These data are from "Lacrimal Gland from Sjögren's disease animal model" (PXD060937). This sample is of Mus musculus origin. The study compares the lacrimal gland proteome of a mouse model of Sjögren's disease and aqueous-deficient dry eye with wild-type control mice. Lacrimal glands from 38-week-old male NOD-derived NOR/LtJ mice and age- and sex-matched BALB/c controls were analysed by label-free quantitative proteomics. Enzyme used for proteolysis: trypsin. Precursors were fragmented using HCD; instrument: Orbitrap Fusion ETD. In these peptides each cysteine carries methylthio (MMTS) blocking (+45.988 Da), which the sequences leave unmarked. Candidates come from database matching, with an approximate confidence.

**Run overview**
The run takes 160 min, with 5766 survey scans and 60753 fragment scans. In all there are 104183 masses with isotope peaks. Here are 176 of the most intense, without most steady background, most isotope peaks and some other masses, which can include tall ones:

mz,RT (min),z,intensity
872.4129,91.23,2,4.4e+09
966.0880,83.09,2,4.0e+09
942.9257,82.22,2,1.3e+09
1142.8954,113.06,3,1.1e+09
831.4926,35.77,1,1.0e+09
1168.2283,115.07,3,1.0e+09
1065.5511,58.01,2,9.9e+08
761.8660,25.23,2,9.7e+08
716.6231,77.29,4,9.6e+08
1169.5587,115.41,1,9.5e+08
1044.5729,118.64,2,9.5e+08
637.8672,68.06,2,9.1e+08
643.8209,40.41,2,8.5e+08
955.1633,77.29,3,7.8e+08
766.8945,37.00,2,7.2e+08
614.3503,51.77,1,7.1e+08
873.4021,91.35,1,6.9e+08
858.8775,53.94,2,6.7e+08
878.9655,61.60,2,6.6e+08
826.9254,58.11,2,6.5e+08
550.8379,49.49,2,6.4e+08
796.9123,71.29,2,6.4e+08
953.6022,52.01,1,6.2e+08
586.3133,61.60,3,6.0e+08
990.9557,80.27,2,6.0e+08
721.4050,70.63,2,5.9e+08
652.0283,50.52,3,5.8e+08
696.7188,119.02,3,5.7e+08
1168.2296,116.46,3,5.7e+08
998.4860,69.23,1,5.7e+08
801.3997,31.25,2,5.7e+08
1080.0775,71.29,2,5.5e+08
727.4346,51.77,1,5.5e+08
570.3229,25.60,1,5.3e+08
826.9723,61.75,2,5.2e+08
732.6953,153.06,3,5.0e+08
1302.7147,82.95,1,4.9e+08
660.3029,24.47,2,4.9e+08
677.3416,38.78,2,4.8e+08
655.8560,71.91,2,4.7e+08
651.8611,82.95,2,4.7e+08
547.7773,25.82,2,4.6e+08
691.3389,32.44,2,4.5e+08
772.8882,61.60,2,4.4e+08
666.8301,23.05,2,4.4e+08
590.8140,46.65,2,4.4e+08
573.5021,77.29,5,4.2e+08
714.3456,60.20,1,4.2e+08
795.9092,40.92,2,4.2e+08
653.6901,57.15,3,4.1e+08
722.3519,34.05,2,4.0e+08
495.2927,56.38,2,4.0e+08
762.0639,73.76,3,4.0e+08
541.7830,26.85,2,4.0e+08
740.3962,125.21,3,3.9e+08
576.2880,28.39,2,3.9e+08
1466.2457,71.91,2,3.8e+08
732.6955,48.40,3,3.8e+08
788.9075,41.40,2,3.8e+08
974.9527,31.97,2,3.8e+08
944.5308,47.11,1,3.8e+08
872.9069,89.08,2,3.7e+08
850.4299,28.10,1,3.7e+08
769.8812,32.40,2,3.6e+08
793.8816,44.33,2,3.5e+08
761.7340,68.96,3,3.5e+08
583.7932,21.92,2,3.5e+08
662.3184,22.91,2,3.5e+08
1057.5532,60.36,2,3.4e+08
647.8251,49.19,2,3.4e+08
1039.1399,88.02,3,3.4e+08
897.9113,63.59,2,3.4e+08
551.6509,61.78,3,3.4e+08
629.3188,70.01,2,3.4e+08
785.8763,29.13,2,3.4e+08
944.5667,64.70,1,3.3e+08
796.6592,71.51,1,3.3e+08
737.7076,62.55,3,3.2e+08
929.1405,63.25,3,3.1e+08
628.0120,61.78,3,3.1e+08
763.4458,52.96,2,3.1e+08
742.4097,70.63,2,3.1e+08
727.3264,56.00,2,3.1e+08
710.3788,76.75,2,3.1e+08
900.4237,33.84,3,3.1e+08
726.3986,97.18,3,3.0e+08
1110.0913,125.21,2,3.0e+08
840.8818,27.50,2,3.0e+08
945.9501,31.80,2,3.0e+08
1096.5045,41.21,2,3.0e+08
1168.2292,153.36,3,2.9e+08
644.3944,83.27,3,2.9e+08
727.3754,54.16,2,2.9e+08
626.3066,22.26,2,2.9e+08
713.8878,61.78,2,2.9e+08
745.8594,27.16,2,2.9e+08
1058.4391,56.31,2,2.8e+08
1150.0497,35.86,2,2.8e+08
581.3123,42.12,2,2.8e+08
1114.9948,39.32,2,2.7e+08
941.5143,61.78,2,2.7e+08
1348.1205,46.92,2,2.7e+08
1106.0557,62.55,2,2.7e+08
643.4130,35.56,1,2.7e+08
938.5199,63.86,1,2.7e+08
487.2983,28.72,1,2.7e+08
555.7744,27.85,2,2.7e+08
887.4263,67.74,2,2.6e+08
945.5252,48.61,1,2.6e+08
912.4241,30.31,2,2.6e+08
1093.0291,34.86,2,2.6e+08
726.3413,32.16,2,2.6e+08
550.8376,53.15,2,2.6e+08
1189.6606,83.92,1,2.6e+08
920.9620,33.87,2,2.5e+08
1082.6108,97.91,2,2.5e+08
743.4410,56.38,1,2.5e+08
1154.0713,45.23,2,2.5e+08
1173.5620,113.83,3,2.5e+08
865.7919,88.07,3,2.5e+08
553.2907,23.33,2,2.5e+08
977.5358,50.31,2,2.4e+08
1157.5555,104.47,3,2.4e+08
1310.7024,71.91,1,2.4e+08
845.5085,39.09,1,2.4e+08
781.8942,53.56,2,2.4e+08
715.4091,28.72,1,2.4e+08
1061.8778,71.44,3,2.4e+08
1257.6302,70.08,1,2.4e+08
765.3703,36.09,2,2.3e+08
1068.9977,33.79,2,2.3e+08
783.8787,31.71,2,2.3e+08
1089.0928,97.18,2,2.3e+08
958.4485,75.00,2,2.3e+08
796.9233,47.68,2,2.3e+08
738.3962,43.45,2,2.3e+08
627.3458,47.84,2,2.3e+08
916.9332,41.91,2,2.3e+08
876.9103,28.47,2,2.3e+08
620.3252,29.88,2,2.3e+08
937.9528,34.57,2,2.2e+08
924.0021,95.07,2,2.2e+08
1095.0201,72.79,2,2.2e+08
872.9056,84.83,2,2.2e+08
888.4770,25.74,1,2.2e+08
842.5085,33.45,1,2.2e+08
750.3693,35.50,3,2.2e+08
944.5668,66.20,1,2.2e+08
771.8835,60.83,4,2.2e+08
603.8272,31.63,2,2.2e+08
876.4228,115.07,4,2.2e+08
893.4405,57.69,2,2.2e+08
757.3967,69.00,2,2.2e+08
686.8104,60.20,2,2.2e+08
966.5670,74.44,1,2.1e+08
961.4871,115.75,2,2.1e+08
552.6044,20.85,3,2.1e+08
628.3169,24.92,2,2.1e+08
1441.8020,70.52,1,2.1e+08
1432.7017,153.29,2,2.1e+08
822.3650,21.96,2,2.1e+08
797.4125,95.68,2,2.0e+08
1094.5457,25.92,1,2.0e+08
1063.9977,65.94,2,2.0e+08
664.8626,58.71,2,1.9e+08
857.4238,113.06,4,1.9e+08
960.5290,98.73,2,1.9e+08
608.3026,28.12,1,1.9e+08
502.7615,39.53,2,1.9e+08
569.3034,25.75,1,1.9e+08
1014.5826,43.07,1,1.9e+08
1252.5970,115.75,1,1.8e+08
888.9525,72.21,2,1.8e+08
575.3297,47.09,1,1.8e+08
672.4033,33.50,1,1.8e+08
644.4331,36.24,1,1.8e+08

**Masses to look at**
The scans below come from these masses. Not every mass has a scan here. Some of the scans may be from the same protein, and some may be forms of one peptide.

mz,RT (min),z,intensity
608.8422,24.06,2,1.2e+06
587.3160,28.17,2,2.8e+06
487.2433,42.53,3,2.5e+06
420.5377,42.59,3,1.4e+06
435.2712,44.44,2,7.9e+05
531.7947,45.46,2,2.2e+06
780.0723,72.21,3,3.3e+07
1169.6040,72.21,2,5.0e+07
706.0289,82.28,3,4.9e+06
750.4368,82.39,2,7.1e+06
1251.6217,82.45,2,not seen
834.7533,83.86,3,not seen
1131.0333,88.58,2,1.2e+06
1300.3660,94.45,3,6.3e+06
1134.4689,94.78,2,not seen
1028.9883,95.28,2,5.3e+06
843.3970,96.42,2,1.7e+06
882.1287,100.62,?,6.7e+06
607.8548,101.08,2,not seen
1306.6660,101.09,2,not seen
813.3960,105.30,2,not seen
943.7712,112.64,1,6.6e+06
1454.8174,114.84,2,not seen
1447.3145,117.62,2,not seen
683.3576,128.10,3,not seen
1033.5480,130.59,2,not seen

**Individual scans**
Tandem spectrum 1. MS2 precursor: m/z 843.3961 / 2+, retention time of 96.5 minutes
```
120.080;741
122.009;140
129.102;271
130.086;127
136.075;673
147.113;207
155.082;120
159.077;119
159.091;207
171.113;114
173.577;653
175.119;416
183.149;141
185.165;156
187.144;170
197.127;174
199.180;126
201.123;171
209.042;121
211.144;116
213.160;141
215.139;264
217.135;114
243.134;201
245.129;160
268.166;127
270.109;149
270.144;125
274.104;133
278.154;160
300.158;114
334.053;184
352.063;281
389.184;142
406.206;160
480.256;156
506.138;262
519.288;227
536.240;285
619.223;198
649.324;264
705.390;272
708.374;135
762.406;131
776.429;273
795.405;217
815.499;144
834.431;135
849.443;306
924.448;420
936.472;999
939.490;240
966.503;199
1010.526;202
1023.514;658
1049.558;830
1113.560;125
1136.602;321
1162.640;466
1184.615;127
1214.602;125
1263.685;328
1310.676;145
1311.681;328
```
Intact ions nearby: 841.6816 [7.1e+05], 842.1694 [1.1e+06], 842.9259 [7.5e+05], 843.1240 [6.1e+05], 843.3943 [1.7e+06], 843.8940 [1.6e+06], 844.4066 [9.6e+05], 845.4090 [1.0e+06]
Annotation: 147.113 y1, 278.154 y2, 536.240 y4, 649.324 y5, 762.406 y6, 849.443 y7, 936.472 y8, 1049.558 y9, 1162.640 y10, 1263.685 y11, 352.063 b3, 129.102 y1-H2O, 130.086 y1-NH3, 389.184 y3-H2O, 334.053 b3-H2O, 506.138 b5-H2O, 619.223 b6-H2O, 122.009 a1, 209.042 a2, 274.104 int(SDA)
Possible sequences:
  CSDATLLSSLLEEMK, probability 0.99
From: AP-3 complex subunit delta-1 (Ap3d1, O54774)

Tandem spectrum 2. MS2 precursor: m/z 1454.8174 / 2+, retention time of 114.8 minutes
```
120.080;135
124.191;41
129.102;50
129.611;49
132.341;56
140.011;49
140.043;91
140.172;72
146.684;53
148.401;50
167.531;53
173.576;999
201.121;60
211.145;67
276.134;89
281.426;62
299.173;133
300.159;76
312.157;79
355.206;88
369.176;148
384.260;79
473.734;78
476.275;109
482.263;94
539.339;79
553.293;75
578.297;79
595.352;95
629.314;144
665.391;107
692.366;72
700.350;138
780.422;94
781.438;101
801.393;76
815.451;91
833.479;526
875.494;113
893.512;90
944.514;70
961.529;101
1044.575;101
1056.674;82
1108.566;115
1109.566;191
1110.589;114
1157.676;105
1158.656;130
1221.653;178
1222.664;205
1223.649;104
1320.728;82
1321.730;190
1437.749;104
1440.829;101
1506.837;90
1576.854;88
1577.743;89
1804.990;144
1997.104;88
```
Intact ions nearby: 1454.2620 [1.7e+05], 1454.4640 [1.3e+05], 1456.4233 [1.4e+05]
Annotation: 476.275 y4, 833.479 y7, 961.529 y8, 1108.566 y9, 1221.653 y10, 1320.728 y11, 299.173 b4, 665.391 b8, 780.422 b9, 893.512 b10, 129.102 y1-H2O, 815.451 y7-H2O, 944.514 y8-NH3, 1044.575 y9-CH4SO, 875.494 b10-H2O, 312.157 int(PVD), 369.176 int(GPVD), 120.080 F immonium, 1222.664 y10 13C
Possible sequences:
  ALGGIGPVDLLVNNAALVIM(+15.99)QPFLEVTK, probability 0.90
From: Carbonyl reductase [NADPH] 2 (Cbr2, P08074)

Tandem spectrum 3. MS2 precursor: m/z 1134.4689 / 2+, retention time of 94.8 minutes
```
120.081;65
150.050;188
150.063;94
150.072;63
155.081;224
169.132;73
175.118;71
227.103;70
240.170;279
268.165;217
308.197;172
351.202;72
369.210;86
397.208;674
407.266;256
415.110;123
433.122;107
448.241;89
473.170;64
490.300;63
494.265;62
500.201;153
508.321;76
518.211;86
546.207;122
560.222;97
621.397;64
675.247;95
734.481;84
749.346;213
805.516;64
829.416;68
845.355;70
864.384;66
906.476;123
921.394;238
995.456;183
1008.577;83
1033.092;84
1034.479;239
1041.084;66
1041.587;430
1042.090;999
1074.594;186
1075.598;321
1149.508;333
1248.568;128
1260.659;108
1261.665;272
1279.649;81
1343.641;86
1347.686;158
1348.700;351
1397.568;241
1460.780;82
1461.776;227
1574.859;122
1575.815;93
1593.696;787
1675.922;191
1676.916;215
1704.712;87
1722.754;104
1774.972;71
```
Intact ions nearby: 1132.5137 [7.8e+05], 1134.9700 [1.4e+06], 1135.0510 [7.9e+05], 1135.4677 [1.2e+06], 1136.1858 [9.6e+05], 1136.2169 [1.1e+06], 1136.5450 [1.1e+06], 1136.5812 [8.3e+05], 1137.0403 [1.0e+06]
Annotation: 448.241 y4, 749.346 y6, 864.384 y7, 921.394 y8, 1034.479 y9, 1149.508 y10, 1248.568 y11, 1397.568 y12, 1593.696 y14, 1722.754 y15, 995.456 y18²⁺, 433.122 b4, 546.207 b5, 675.247 b6, 1704.712 y15-H2O, 415.110 b4-H2O, 518.211 a5, 268.165 int(PGI), 397.208 int(PGIE), 494.265 int(PGIEP), 560.222 int(PVCVD)
Possible sequences:
  ECPGIEPVCVDLGDWDATEK, probability 0.99
From: Carbonyl reductase [NADPH] 2 (Cbr2, P08074)
Probably mixed in: LAPPLVTLLSGEPEVQYVALR, 2+, precursor 1133.15. Ions: 175.118 y1, 805.516 b8, 1074.594 y9, 1260.659 y11, 1347.686 y12, 1460.780 y13

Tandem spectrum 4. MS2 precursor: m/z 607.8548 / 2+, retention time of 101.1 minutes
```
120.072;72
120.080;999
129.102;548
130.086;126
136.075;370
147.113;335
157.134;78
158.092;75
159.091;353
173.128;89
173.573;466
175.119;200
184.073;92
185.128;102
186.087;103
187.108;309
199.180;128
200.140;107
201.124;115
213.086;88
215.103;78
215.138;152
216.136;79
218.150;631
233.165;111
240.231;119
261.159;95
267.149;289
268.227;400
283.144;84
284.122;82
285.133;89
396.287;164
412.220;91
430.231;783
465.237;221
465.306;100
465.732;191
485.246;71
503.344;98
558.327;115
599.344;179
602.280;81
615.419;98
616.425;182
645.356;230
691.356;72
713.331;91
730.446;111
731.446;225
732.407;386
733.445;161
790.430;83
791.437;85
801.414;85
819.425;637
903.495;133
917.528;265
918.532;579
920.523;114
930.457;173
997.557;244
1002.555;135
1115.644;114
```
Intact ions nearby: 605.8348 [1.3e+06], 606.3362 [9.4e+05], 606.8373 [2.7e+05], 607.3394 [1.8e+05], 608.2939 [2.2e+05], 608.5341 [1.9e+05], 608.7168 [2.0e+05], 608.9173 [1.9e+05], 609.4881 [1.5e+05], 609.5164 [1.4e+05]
Annotation: 147.113 y1, 218.150 y2, 430.231 y4, 558.327 y5, 645.356 y6, 819.425 y8, 268.227 b1, 396.287 b2, 997.557 b8, 129.102 y1-H2O, 130.086 y1-NH3, 200.140 y2-H2O, 201.124 y2-NH3, 412.220 y4-H2O, 801.414 y8-H2O, 930.457 y9-NH3, 465.237 y9-H2O²⁺, 465.732 y9-NH3²⁺, 465.306 b3-H2O, 240.231 a1, 599.344 prec-NH3²⁺, 284.122 int(PDA)
Possible sequences:
  (+210.20)-GQSSSKPDAK, probability 0.90
From: Interferon-gamma-inducible GTPase 10 (Gm12250, Q0GUM3)

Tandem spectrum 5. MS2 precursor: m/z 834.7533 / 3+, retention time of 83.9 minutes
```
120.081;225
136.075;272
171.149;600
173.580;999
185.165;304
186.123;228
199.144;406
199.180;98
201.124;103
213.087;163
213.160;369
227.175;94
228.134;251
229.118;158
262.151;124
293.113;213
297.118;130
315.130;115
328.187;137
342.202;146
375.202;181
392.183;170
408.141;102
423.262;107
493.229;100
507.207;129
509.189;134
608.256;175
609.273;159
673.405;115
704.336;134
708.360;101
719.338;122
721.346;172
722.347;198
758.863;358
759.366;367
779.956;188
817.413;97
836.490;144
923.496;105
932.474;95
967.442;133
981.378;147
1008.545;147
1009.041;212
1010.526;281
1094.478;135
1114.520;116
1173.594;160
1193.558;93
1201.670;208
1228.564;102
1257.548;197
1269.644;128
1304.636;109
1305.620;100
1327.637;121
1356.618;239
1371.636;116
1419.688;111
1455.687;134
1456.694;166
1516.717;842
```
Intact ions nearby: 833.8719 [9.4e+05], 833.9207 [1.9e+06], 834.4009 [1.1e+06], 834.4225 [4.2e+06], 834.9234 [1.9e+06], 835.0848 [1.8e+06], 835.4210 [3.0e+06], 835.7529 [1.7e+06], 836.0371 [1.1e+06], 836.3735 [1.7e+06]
Annotation: 423.262 y3, 673.405 y5, 923.496 y7, 1010.526 y8, 1173.594 y9, 1304.636 y10, 1516.717 y12, 758.863 y12²⁺, 199.144 b2, 328.187 b3, 171.149 a2, 297.118 int(EAN-H2O), 315.130 int(EAN), 375.202 int(NFL), 120.081 F immonium, 136.075 Y immonium, 759.366 y12²⁺ 13C
Possible sequences:
  VVEANFLNVPDMYSSYHLYLK, probability 0.99
From: a variant or close relative of Carbonic anhydrase 6 (Ca6, P18761)

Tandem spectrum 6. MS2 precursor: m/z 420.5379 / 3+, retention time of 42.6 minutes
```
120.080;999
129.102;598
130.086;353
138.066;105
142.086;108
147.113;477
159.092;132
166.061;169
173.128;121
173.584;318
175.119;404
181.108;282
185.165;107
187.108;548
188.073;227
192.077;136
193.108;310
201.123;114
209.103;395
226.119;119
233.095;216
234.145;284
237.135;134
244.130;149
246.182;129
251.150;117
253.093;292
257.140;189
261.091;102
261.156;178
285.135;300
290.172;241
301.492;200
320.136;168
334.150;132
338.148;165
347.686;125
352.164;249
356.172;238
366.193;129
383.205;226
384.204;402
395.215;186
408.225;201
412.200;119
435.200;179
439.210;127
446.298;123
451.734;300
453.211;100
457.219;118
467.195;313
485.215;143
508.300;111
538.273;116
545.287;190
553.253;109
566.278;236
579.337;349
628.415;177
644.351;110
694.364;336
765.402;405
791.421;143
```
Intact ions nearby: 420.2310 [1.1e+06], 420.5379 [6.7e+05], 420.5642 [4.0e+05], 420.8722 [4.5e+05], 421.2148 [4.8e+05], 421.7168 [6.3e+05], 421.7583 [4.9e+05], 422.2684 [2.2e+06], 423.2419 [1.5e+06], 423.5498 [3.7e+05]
Annotation: 147.113 y1, 261.156 y2, 408.225 y3, 545.287 y4, 644.351 y5, 791.421 y6, 261.091 b2, 129.102 y1-H2O, 130.086 y1-NH3, 244.130 y2-NH3, 233.095 a2, 320.136 int(EAH-H2O), 338.148 int(EAH), 356.172 int(AHF), 384.204 int(HFV), 485.215 int(EAHF), 120.080 F immonium
Possible sequences:
  MEAHFVHFNK, probability 0.99
From: Carbonic anhydrase 6 (Ca6, P18761)

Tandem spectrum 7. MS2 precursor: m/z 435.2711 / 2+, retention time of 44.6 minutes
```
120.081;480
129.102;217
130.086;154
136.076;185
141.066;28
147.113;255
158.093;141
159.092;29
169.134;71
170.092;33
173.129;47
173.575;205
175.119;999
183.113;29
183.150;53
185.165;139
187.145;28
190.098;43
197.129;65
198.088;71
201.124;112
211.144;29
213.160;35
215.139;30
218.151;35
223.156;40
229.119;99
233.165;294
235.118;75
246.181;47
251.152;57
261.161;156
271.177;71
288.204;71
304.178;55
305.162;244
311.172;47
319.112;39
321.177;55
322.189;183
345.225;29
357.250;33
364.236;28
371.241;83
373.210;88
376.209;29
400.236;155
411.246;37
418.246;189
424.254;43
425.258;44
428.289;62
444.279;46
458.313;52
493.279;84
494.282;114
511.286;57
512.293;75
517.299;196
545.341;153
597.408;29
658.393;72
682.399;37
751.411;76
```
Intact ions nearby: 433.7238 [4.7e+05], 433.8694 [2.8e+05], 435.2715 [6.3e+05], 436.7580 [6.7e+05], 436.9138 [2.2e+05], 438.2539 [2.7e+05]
Annotation: none
Possible sequences: unidentified

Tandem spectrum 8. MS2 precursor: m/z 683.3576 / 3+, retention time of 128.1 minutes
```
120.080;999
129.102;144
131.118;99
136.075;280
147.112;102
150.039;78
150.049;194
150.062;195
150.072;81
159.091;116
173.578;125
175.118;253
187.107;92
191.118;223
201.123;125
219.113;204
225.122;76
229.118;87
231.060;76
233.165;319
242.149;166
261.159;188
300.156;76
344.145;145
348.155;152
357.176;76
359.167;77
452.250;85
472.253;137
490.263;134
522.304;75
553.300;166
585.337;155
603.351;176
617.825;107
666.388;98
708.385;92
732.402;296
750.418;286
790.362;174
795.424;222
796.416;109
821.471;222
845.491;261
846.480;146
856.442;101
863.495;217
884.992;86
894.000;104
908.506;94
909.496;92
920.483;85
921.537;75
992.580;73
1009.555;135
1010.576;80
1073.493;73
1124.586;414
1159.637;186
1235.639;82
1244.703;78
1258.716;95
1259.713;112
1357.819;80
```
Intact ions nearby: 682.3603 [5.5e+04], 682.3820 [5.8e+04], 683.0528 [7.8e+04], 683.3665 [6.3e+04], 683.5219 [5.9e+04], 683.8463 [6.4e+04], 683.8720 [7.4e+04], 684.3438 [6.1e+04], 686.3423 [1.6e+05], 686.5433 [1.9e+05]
Annotation: none
Possible sequences: unidentified

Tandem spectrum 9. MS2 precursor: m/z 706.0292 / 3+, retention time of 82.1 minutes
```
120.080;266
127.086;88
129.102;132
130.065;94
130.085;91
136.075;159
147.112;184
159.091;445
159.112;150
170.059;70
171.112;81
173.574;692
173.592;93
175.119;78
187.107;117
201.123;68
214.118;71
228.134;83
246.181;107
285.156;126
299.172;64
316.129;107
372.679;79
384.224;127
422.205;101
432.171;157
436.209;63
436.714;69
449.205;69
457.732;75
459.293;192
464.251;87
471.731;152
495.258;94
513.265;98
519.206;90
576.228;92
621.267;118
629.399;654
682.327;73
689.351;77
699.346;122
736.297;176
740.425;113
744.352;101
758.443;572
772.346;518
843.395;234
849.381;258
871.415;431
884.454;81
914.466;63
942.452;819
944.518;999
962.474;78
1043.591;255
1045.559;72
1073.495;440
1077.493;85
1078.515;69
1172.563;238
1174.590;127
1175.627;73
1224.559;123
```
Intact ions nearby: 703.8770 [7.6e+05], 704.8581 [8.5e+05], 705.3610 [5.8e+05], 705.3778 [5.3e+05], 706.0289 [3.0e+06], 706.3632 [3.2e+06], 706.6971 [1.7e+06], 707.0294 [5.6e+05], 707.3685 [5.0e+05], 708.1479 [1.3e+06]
Annotation: 147.112 y1, 246.181 y2, 459.293 y4, 629.399 y6, 758.443 y7, 944.518 y8, 1043.591 y9, 432.171 b3, 519.206 b4, 576.228 b5, 772.346 b7, 871.415 b8, 436.209 b8²⁺, 942.452 b9, 471.731 b9²⁺, 1073.495 b10, 1172.563 b11, 744.352 b13²⁺, 129.102 y1-H2O, 130.085 y1-NH3, 740.425 y7-H2O, 464.251 y8-NH3²⁺, 171.112 int(VA), 214.118 int(NV), 228.134 int(LN), 285.156 int(GLN), 316.129 int(WE), 384.224 int(GLNV), 136.075 Y immonium, 159.091 W immonium, 436.714 b8²⁺ 13C
Possible sequences:
  YMHSGPVVAMVWEGLNVVK, probability 0.99
From: a variant or close relative of Nucleoside diphosphate kinase B (Nme2, Q01768)

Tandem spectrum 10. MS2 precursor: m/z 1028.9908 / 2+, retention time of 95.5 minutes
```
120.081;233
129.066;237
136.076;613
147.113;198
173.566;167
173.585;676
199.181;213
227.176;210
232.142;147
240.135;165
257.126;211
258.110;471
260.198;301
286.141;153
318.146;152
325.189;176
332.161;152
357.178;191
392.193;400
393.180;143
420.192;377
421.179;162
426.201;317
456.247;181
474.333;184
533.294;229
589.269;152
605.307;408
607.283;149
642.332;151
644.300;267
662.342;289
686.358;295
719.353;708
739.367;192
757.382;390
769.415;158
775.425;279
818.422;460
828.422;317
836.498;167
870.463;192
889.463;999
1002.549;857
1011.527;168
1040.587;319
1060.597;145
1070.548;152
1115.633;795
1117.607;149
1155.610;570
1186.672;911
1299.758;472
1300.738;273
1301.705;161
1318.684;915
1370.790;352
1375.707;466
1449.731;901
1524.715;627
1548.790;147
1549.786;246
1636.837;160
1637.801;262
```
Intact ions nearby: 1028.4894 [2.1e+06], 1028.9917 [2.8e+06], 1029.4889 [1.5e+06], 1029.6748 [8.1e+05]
Annotation: 147.113 y1, 533.294 y5, 662.342 y6, 775.425 y7, 1060.597 y10, 1318.684 y12, 1375.707 y13, 1524.715 y14, 1637.801 y15, 129.066 b2, 257.126 b4, 420.192 b5, 392.193 a5, 136.076 Y immonium
Possible sequences:
  GAGAYICGEETALIESIEGK, probability 0.90
  AGEYSVMYDGFNTFTILK via the M+1 peak, probability 0.05
From: NADH dehydrogenase [ubiquinone] flavoprotein 1, mitochondrial (Ndufv1, Q91YT0)
Probably mixed in: LLAGDSEALALLAVNPFEGR, 2+, precursor 1028.56. Ions: 227.176 b2, 232.142 y2, 605.307 y5, 719.353 y6, 757.382 b8, 818.422 y7, 870.463 b9, 889.463 y8, 1002.549 y9, 1115.633 y10, 1186.672 y11, 1299.758 y12, 1370.790 y13

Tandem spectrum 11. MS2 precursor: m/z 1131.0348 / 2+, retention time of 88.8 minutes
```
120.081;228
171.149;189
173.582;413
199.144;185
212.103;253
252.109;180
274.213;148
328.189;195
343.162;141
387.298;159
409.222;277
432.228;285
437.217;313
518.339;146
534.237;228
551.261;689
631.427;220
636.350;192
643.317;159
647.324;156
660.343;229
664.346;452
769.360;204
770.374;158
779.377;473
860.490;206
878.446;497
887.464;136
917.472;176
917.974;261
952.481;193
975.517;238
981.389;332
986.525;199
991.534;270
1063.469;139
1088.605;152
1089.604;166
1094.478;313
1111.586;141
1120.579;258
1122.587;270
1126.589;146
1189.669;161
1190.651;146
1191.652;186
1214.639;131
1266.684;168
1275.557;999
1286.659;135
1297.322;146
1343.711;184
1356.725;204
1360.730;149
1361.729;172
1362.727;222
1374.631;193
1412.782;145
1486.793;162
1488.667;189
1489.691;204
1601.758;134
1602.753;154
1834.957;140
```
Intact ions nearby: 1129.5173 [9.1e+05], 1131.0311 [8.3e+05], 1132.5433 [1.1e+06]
Against scan 5, the neutral mass is about 241.18 Da lighter. The peaks in common include that scan's b2 and b3. Moved by the same mass: scan 5's y5 to 432.228 (y3 here), y8 to 769.360 (y6 here), y10 to 1063.469 (y8 here), y12 to 1275.557 (y10 here).
Annotation: 432.228 y3, 769.360 y6, 1063.469 y8, 1275.557 y10, 1374.631 y11, 1488.667 y12, 1601.758 y13, 199.144 b2, 328.189 b3, 660.343 b6, 887.464 b8, 986.525 b9, 643.317 b6-NH3, 171.149 a2, 120.081 F immonium, 1602.753 y13 13C
Possible sequences:
  VVEANFLNVPDMYSSYHLY, probability 0.99
From: a variant or close relative of Carbonic anhydrase 6 (Ca6, P18761)

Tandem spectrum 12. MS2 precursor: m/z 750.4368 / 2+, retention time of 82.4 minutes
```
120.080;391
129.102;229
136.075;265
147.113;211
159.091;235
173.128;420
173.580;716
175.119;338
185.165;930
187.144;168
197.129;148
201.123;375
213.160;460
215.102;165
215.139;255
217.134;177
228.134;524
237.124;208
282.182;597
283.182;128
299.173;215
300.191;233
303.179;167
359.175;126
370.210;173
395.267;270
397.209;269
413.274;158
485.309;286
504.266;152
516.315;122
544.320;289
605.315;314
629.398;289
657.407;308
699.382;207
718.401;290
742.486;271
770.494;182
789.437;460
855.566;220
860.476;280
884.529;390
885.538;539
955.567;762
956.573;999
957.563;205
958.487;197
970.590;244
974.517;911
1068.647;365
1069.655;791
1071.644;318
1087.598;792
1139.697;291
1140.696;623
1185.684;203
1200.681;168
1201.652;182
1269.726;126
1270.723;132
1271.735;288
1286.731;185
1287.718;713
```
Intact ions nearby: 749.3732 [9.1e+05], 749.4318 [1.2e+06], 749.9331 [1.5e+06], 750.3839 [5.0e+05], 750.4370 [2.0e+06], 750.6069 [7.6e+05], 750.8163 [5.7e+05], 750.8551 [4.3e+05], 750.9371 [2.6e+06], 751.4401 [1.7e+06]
Annotation: 147.113 y1, 504.266 y4, 605.315 y5, 718.401 y6, 789.437 y7, 860.476 y8, 974.517 y9, 1087.598 y10, 1200.681 y11, 1287.718 y12, 213.160 b2, 300.191 b3, 413.274 b4, 129.102 y1-H2O, 282.182 b3-H2O, 395.267 b4-H2O, 185.165 a2, 299.173 int(INA), 370.210 int(INAA)
Possible sequences:
  VISIINAALTDIEK, probability 0.99
From: Interferon-gamma-inducible GTPase 10 (Gm12250, Q0GUM3)
Probably mixed in: AGVMALANLLQIQR, 2+, precursor 749.43. Ions: 175.119 y1, 228.134 b3, 303.179 y2, 359.175 b4, 544.320 y4, 657.407 y5, 770.494 y6, 884.529 y7, 955.567 y8, 1068.647 y9, 1139.697 y10, 1270.723 y11

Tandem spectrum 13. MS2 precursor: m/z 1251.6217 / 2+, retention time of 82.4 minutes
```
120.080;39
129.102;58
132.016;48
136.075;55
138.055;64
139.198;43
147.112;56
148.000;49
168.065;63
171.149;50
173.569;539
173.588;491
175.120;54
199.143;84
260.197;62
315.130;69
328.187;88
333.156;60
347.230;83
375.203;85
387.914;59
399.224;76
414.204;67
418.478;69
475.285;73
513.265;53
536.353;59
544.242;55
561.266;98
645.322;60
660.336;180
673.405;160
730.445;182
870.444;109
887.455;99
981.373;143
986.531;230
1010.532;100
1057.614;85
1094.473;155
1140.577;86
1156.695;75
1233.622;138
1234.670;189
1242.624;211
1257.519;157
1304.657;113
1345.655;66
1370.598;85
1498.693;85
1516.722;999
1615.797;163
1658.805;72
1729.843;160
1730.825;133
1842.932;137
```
The same neutral mass as scan 5, at another charge. Shared peaks include scan 5's b2, b3, y5, y8, y10 and y12.
Annotation: 147.112 y1, 260.197 y2, 536.353 y4, 673.405 y5, 1010.532 y8, 1304.657 y10, 1516.722 y12, 1615.797 y13, 1729.843 y14, 1842.932 y15, 199.143 b2, 328.187 b3, 399.224 b4, 513.265 b5, 660.336 b6, 887.455 b8, 986.531 b9, 129.102 y1-H2O, 1498.693 y12-H2O, 870.444 b8-NH3, 171.149 a2, 1242.624 prec-H2O²⁺, 315.130 int(EAN), 333.156 int(ANF), 375.203 int(NFL), 120.080 F immonium, 136.075 Y immonium
Possible sequences:
  VVEANFLNVPDMYSSYHLYLK, probability 0.99
From: a variant or close relative of Carbonic anhydrase 6 (Ca6, P18761)

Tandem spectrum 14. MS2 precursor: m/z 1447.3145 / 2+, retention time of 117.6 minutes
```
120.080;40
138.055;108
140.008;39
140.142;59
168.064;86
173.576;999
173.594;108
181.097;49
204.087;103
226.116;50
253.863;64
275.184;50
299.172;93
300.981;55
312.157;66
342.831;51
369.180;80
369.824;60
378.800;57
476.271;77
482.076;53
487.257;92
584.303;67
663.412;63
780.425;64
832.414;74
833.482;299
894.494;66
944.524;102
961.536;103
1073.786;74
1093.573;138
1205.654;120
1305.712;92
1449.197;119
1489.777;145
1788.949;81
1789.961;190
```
Annotation: 476.271 y4, 833.482 y7, 961.536 y8, 1205.654 y10, 894.494 y16²⁺, 299.172 b4, 780.425 b9, 944.524 y8-NH3, 312.157 int(PVD), 369.180 int(GPVD), 487.257 int(PFLE), 120.080 F immonium
Possible sequences:
  ALGGIGPVDLLVNNAALVIMQPFLEVTK via the M+1 peak, probability 0.50
  ALGGIGPVDLLVNN(+0.98)AALVIMQPFLEVTK, probability 0.15
  ALGGIGPVDLLVN(+0.98)NAALVIMQPFLEVTK, probability 0.15
  something else, probability 0.20
From: Carbonyl reductase [NADPH] 2 (Cbr2, P08074)

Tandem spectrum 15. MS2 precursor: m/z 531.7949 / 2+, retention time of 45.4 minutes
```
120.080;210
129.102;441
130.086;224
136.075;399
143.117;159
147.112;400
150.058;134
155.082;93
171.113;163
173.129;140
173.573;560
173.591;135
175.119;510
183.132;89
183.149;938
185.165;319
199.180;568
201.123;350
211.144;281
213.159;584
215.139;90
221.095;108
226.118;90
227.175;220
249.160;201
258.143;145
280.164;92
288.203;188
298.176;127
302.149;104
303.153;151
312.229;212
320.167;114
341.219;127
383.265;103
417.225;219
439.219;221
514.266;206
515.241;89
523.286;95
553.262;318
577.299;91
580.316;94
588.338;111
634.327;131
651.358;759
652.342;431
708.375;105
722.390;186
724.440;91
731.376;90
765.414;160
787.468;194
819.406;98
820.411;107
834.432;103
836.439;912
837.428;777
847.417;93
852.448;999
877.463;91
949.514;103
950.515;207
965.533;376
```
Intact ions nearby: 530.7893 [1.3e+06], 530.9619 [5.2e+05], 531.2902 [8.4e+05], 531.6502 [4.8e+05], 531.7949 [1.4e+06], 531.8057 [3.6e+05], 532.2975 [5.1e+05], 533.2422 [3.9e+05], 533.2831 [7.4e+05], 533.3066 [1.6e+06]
Annotation: 147.112 y1, 439.219 y3, 553.262 y4, 765.414 y6, 852.448 y7, 965.533 y8, 211.144 b2, 298.176 b3, 129.102 y1-H2O, 130.086 y1-NH3, 258.143 y2-H2O, 834.432 y7-H2O, 280.164 b3-H2O, 183.149 a2, 523.286 prec-NH3²⁺, 136.075 Y immonium
Possible sequences:
  PLSLVNYEK, probability 0.99
From: Carbonic anhydrase 6 (Ca6, P18761)

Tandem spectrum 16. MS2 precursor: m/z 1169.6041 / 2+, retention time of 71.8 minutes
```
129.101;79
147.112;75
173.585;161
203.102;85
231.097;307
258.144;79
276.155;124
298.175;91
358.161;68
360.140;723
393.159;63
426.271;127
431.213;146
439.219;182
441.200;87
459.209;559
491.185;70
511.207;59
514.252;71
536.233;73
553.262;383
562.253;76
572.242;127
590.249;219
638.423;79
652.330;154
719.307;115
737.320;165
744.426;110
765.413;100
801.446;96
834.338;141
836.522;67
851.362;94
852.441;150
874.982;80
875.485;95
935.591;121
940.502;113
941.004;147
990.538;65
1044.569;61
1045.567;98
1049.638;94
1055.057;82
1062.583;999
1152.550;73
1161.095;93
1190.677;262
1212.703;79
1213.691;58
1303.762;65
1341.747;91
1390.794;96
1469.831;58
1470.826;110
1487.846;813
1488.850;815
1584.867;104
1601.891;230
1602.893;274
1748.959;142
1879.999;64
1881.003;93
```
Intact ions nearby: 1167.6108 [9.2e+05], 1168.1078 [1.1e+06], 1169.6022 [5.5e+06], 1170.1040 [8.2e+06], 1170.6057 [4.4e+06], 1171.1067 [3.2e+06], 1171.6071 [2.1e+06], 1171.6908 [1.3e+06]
Against scan 15, the neutral mass is about 1275.62 Da heavier. The peaks in common include scan 15's y1, y3, y4, y6 and y7.
Annotation: 147.112 y1, 276.155 y2, 439.219 y3, 553.262 y4, 652.330 y5, 765.413 y6, 852.441 y7, 1062.583 y9, 1190.677 y10, 1303.762 y11, 1390.794 y12, 1487.846 y13, 744.426 y13²⁺, 1601.891 y14, 801.446 y14²⁺, 1748.959 y15, 874.982 y15²⁺, 1879.999 y16, 940.502 y16²⁺, 231.097 b2, 360.140 b3, 459.209 b4, 590.249 b5, 737.320 b6, 851.362 b7, 129.101 y1-H2O, 258.144 y2-H2O, 536.233 y4-NH3, 1044.569 y9-H2O, 1469.831 y13-H2O, 1470.826 y13-NH3, 1584.867 y14-NH3, 441.200 b4-H2O, 572.242 b5-H2O, 719.307 b6-H2O, 834.338 b7-NH3, 203.102 a2, 431.213 a4, 562.253 a5, 1161.095 prec-NH3²⁺, 298.175 int(PSL), 358.161 int(EEV), 393.159 int(MFN), 426.271 int(PSLK), 875.485 y15²⁺ 13C, 941.004 y16²⁺ 13C, 1488.850 y13 13C, 1602.893 y14 13C, 1881.003 y16 13C
Possible sequences:
  TEEVMFNPSLKPLSLVNYEK, probability 0.99
From: Carbonic anhydrase 6 (Ca6, P18761)

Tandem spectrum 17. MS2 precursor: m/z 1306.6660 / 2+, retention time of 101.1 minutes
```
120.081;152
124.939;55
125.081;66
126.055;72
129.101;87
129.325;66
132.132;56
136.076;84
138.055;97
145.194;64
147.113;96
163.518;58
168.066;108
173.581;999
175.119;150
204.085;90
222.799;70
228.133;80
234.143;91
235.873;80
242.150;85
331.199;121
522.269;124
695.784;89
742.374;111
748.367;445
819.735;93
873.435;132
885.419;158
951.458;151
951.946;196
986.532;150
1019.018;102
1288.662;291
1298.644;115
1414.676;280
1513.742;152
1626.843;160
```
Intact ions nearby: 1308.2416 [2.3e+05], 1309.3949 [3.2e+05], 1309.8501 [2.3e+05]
Annotation: 175.119 y1, 522.269 y4, 748.367 y6, 885.419 y7, 1414.676 y12, 1513.742 y13, 1626.843 y14, 873.435 b8, 986.532 b9, 136.076 Y immonium
Possible sequences:
  LGISLEEMLLVTEDALHPEPYSR, probability 0.90
From: N-acetylgalactosamine kinase (Galk2, Q68FH4)

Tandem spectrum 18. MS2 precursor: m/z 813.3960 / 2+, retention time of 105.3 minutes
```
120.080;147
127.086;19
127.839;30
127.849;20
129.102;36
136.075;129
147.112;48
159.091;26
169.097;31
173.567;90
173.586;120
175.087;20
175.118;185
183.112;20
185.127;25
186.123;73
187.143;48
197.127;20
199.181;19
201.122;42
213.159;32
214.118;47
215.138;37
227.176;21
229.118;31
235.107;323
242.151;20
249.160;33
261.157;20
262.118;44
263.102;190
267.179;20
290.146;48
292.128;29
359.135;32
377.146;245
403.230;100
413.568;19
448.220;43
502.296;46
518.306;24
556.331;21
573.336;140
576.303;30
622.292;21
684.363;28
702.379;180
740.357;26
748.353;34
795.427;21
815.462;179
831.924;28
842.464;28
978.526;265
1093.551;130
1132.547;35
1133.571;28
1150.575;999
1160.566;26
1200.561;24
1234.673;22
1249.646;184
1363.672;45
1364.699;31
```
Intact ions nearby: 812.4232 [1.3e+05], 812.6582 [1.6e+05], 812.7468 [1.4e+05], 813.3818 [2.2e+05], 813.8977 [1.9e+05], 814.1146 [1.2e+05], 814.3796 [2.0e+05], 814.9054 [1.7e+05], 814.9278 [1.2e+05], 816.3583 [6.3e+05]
Annotation: 175.118 y1, 290.146 y2, 403.230 y3, 502.296 y4, 573.336 y5, 702.379 y6, 815.462 y7, 978.526 y8, 1093.551 y9, 1150.575 y10, 1249.646 y11, 263.102 b2, 377.146 b3, 684.363 y6-H2O, 359.135 b3-H2O, 235.107 a2, 186.123 int(NV-CO), 201.122 int(LD-CO), 213.159 int(VL), 214.118 int(NV), 229.118 int(LD), 262.118 int(FN), 120.080 F immonium, 136.075 Y immonium
Possible sequences:
  DFNVGDYIEAVLDR, probability 0.99
From: Glycogen phosphorylase, brain form (Pygb, Q8CI94)

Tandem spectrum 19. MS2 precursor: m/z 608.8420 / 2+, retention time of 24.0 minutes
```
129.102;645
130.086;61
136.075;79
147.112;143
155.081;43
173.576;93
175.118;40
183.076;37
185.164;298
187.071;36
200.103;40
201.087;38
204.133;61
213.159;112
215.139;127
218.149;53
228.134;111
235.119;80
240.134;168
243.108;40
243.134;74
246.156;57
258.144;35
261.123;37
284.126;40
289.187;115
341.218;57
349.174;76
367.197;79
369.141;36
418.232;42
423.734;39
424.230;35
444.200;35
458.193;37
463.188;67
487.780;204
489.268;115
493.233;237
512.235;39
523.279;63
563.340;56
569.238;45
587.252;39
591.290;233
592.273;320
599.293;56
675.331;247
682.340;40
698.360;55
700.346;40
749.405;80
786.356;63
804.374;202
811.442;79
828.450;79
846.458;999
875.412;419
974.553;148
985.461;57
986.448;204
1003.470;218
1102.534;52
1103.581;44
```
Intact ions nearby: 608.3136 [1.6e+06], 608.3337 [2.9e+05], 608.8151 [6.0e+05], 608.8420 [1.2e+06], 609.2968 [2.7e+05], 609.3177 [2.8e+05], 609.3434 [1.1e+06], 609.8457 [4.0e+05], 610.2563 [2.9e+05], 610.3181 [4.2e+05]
Annotation: 147.112 y1, 563.340 y5, 749.405 y7, 846.458 y8, 423.734 y8²⁺, 974.553 y9, 487.780 y9²⁺, 243.134 b2, 129.102 y1-H2O, 130.086 y1-NH3, 828.450 y8-H2O, 215.139 a2, 284.126 int(PGE)
Possible sequences:
  IEKPGETTTLK, probability 0.99
From: Carbonic anhydrase 6 (Ca6, P18761)

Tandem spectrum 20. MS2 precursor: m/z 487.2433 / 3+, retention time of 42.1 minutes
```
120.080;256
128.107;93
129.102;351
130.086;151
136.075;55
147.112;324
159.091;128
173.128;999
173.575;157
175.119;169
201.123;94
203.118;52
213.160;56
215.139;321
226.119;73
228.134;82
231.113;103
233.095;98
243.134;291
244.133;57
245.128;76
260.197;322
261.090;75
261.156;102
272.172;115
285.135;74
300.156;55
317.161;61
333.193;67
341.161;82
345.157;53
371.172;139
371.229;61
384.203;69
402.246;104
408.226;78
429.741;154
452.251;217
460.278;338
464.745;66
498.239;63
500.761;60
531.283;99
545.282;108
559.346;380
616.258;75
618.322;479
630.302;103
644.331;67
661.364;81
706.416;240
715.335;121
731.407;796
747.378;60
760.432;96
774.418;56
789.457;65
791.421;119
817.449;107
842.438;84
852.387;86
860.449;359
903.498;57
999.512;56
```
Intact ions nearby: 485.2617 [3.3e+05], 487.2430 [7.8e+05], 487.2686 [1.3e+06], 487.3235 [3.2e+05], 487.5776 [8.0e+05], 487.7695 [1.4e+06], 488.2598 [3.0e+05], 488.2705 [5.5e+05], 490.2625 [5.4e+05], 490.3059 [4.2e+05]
Against scan 6, this peptide measures about 200.12 Da heavier. Recurring here: that scan's y1, y2, y3, y4 and y6.
Annotation: 147.112 y1, 261.156 y2, 408.226 y3, 545.282 y4, 791.421 y6, 464.745 y7²⁺, 999.512 y8, 630.302 y10²⁺, 201.123 b2, 129.102 y1-H2O, 130.086 y1-NH3, 244.133 y2-NH3, 173.128 a2, 384.203 int(HFV), 120.080 F immonium
Possible sequences:
  SIMEAHFVHFNK, probability 0.99
From: Carbonic anhydrase 6 (Ca6, P18761)
Probably mixed in: IEISELNR, 2+, precursor 487.27. Ions: 175.119 y1, 243.134 b2, 402.246 y3, 618.322 y5, 731.407 y6, 860.449 y7

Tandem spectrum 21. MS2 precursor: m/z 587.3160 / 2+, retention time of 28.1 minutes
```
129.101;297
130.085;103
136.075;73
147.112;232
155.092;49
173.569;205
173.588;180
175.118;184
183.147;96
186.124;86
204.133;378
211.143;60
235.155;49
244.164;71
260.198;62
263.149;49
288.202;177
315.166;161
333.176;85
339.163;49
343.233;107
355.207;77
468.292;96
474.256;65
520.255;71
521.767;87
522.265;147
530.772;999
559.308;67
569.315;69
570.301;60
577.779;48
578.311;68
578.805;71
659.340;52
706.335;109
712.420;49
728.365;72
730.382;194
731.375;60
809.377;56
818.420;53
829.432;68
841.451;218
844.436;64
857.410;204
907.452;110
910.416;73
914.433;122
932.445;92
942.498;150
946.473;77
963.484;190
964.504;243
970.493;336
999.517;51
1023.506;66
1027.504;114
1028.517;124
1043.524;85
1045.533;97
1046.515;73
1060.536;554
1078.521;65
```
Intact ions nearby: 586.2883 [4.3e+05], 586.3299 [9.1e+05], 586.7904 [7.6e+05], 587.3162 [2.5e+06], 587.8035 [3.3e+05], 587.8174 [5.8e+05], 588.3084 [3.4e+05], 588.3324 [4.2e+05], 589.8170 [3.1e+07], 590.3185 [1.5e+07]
Annotation: 147.112 y1, 204.133 y2, 333.176 y3, 706.335 y6, 963.484 y8, 1060.536 y9, 530.772 y9²⁺, 211.143 b2, 468.292 b4, 841.451 b7, 970.493 b8, 1027.504 b9, 129.101 y1-H2O, 130.085 y1-NH3, 186.124 y2-H2O, 315.166 y3-H2O, 521.767 y9-H2O²⁺, 183.147 a2, 942.498 a8, 999.517 a9, 578.311 prec-H2O²⁺, 578.805 prec-NH3²⁺, 355.207 int(PTR), 728.365 int(PTRPFE)
Possible sequences:
  IPTRPFEEGK, probability 0.99
From: Golgi reassembly-stacking protein 2 (Gorasp2, Q99JX3)

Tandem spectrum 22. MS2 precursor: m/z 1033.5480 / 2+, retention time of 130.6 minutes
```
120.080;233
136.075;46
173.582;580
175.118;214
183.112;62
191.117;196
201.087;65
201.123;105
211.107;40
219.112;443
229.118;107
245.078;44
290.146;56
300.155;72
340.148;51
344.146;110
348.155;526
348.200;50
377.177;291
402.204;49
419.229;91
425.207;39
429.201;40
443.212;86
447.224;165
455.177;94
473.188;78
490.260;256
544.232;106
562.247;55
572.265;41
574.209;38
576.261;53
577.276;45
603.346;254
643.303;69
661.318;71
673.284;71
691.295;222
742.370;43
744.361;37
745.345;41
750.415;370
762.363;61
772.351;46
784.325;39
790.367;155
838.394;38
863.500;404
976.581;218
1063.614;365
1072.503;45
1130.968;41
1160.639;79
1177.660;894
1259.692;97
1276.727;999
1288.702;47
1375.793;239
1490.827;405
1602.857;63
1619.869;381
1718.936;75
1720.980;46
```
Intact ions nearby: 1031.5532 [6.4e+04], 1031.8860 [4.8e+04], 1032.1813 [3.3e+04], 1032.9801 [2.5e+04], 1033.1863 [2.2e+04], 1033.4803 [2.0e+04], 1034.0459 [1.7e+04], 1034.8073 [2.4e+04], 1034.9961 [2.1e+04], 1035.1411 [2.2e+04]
Annotation: 175.118 y1, 290.146 y2, 377.177 y3, 490.260 y4, 603.346 y5, 750.415 y6, 863.500 y7, 976.581 y8, 1063.614 y9, 1177.660 y10, 1276.727 y11, 1375.793 y12, 1490.827 y13, 1619.869 y14, 1718.936 y15, 219.112 b2, 348.155 b3, 447.224 b4, 576.261 b5, 691.295 b6, 790.367 b7, 1160.639 y10-NH3, 1259.692 y11-NH3, 673.284 b6-H2O, 772.351 b7-H2O, 1072.503 b10-H2O, 191.117 a2, 419.229 a4, 762.363 a7, 183.112 int(SI-H2O), 201.087 int(AE), 201.123 int(SI), 211.107 int(EV-H2O), 229.118 int(EV), 245.078 int(ED), 300.155 int(AEV), 344.146 int(VED), 429.201 int(AEVE), 443.212 int(VEDV), 473.188 int(EVED), 120.080 F immonium
Possible sequences:
  FAEVEDVVNSILFLLSDR, probability 0.99
From: Carbonyl reductase [NADPH] 2 (Cbr2, P08074)

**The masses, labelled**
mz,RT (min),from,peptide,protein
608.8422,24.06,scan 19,IEKPGETTTLK,Ca6
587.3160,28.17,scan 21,IPTRPFEEGK,Gorasp2
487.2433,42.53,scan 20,SIMEAHFVHFNK,Ca6
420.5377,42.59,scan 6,MEAHFVHFNK,Ca6
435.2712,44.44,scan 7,unknown,-
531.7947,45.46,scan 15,PLSLVNYEK,Ca6
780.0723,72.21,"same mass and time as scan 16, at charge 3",TEEVMFNPSLKPLSLVNYEK,Ca6
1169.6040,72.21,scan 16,TEEVMFNPSLKPLSLVNYEK,Ca6
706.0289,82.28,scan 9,YMHSGPVVAMVWEGLNVVK,a variant or close relative of Nme2
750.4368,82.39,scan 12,VISIINAALTDIEK,Gm12250
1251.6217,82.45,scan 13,VVEANFLNVPDMYSSYHLYLK,a variant or close relative of Ca6
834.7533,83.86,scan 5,VVEANFLNVPDMYSSYHLYLK,a variant or close relative of Ca6
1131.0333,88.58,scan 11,VVEANFLNVPDMYSSYHLY,a variant or close relative of Ca6
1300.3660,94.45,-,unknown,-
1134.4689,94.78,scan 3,ECPGIEPVCVDLGDWDATEK,Cbr2
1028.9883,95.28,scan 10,GAGAYICGEETALIESIEGK,Ndufv1
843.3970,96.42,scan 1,CSDATLLSSLLEEMK,Ap3d1
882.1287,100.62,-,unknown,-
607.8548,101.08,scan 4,(+210.20)-GQSSSKPDAK,Gm12250
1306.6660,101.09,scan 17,LGISLEEMLLVTEDALHPEPYSR,Galk2
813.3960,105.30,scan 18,DFNVGDYIEAVLDR,Pygb
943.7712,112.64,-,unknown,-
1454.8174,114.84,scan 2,ALGGIGPVDLLVNNAALVIM(+15.99)QPFLEVTK,Cbr2
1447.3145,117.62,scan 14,ALGGIGPVDLLVNNAALVIMQPFLEVTK via the M+1 peak (modification uncertain),Cbr2
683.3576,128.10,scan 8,unknown,-
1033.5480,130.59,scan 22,FAEVEDVVNSILFLLSDR,Cbr2

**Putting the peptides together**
- Scans 2, 3, 14 and 22: 3 peptides of Carbonyl reductase [NADPH] 2 (Cbr2, P08074). These scans cover residues 50-97 and 209-226 of its 244 residues.
- Scans 4 and 12: 2 peptides of Interferon-gamma-inducible GTPase 10 (Gm12250, Q0GUM3). These scans cover residues 2-11 and 53-66 of its 417 residues.
- Scans 5, 6, 11, 13, 15, 16, 19 and 20: 7 peptides of Carbonic anhydrase 6 (Ca6, P18761) or of its close relatives.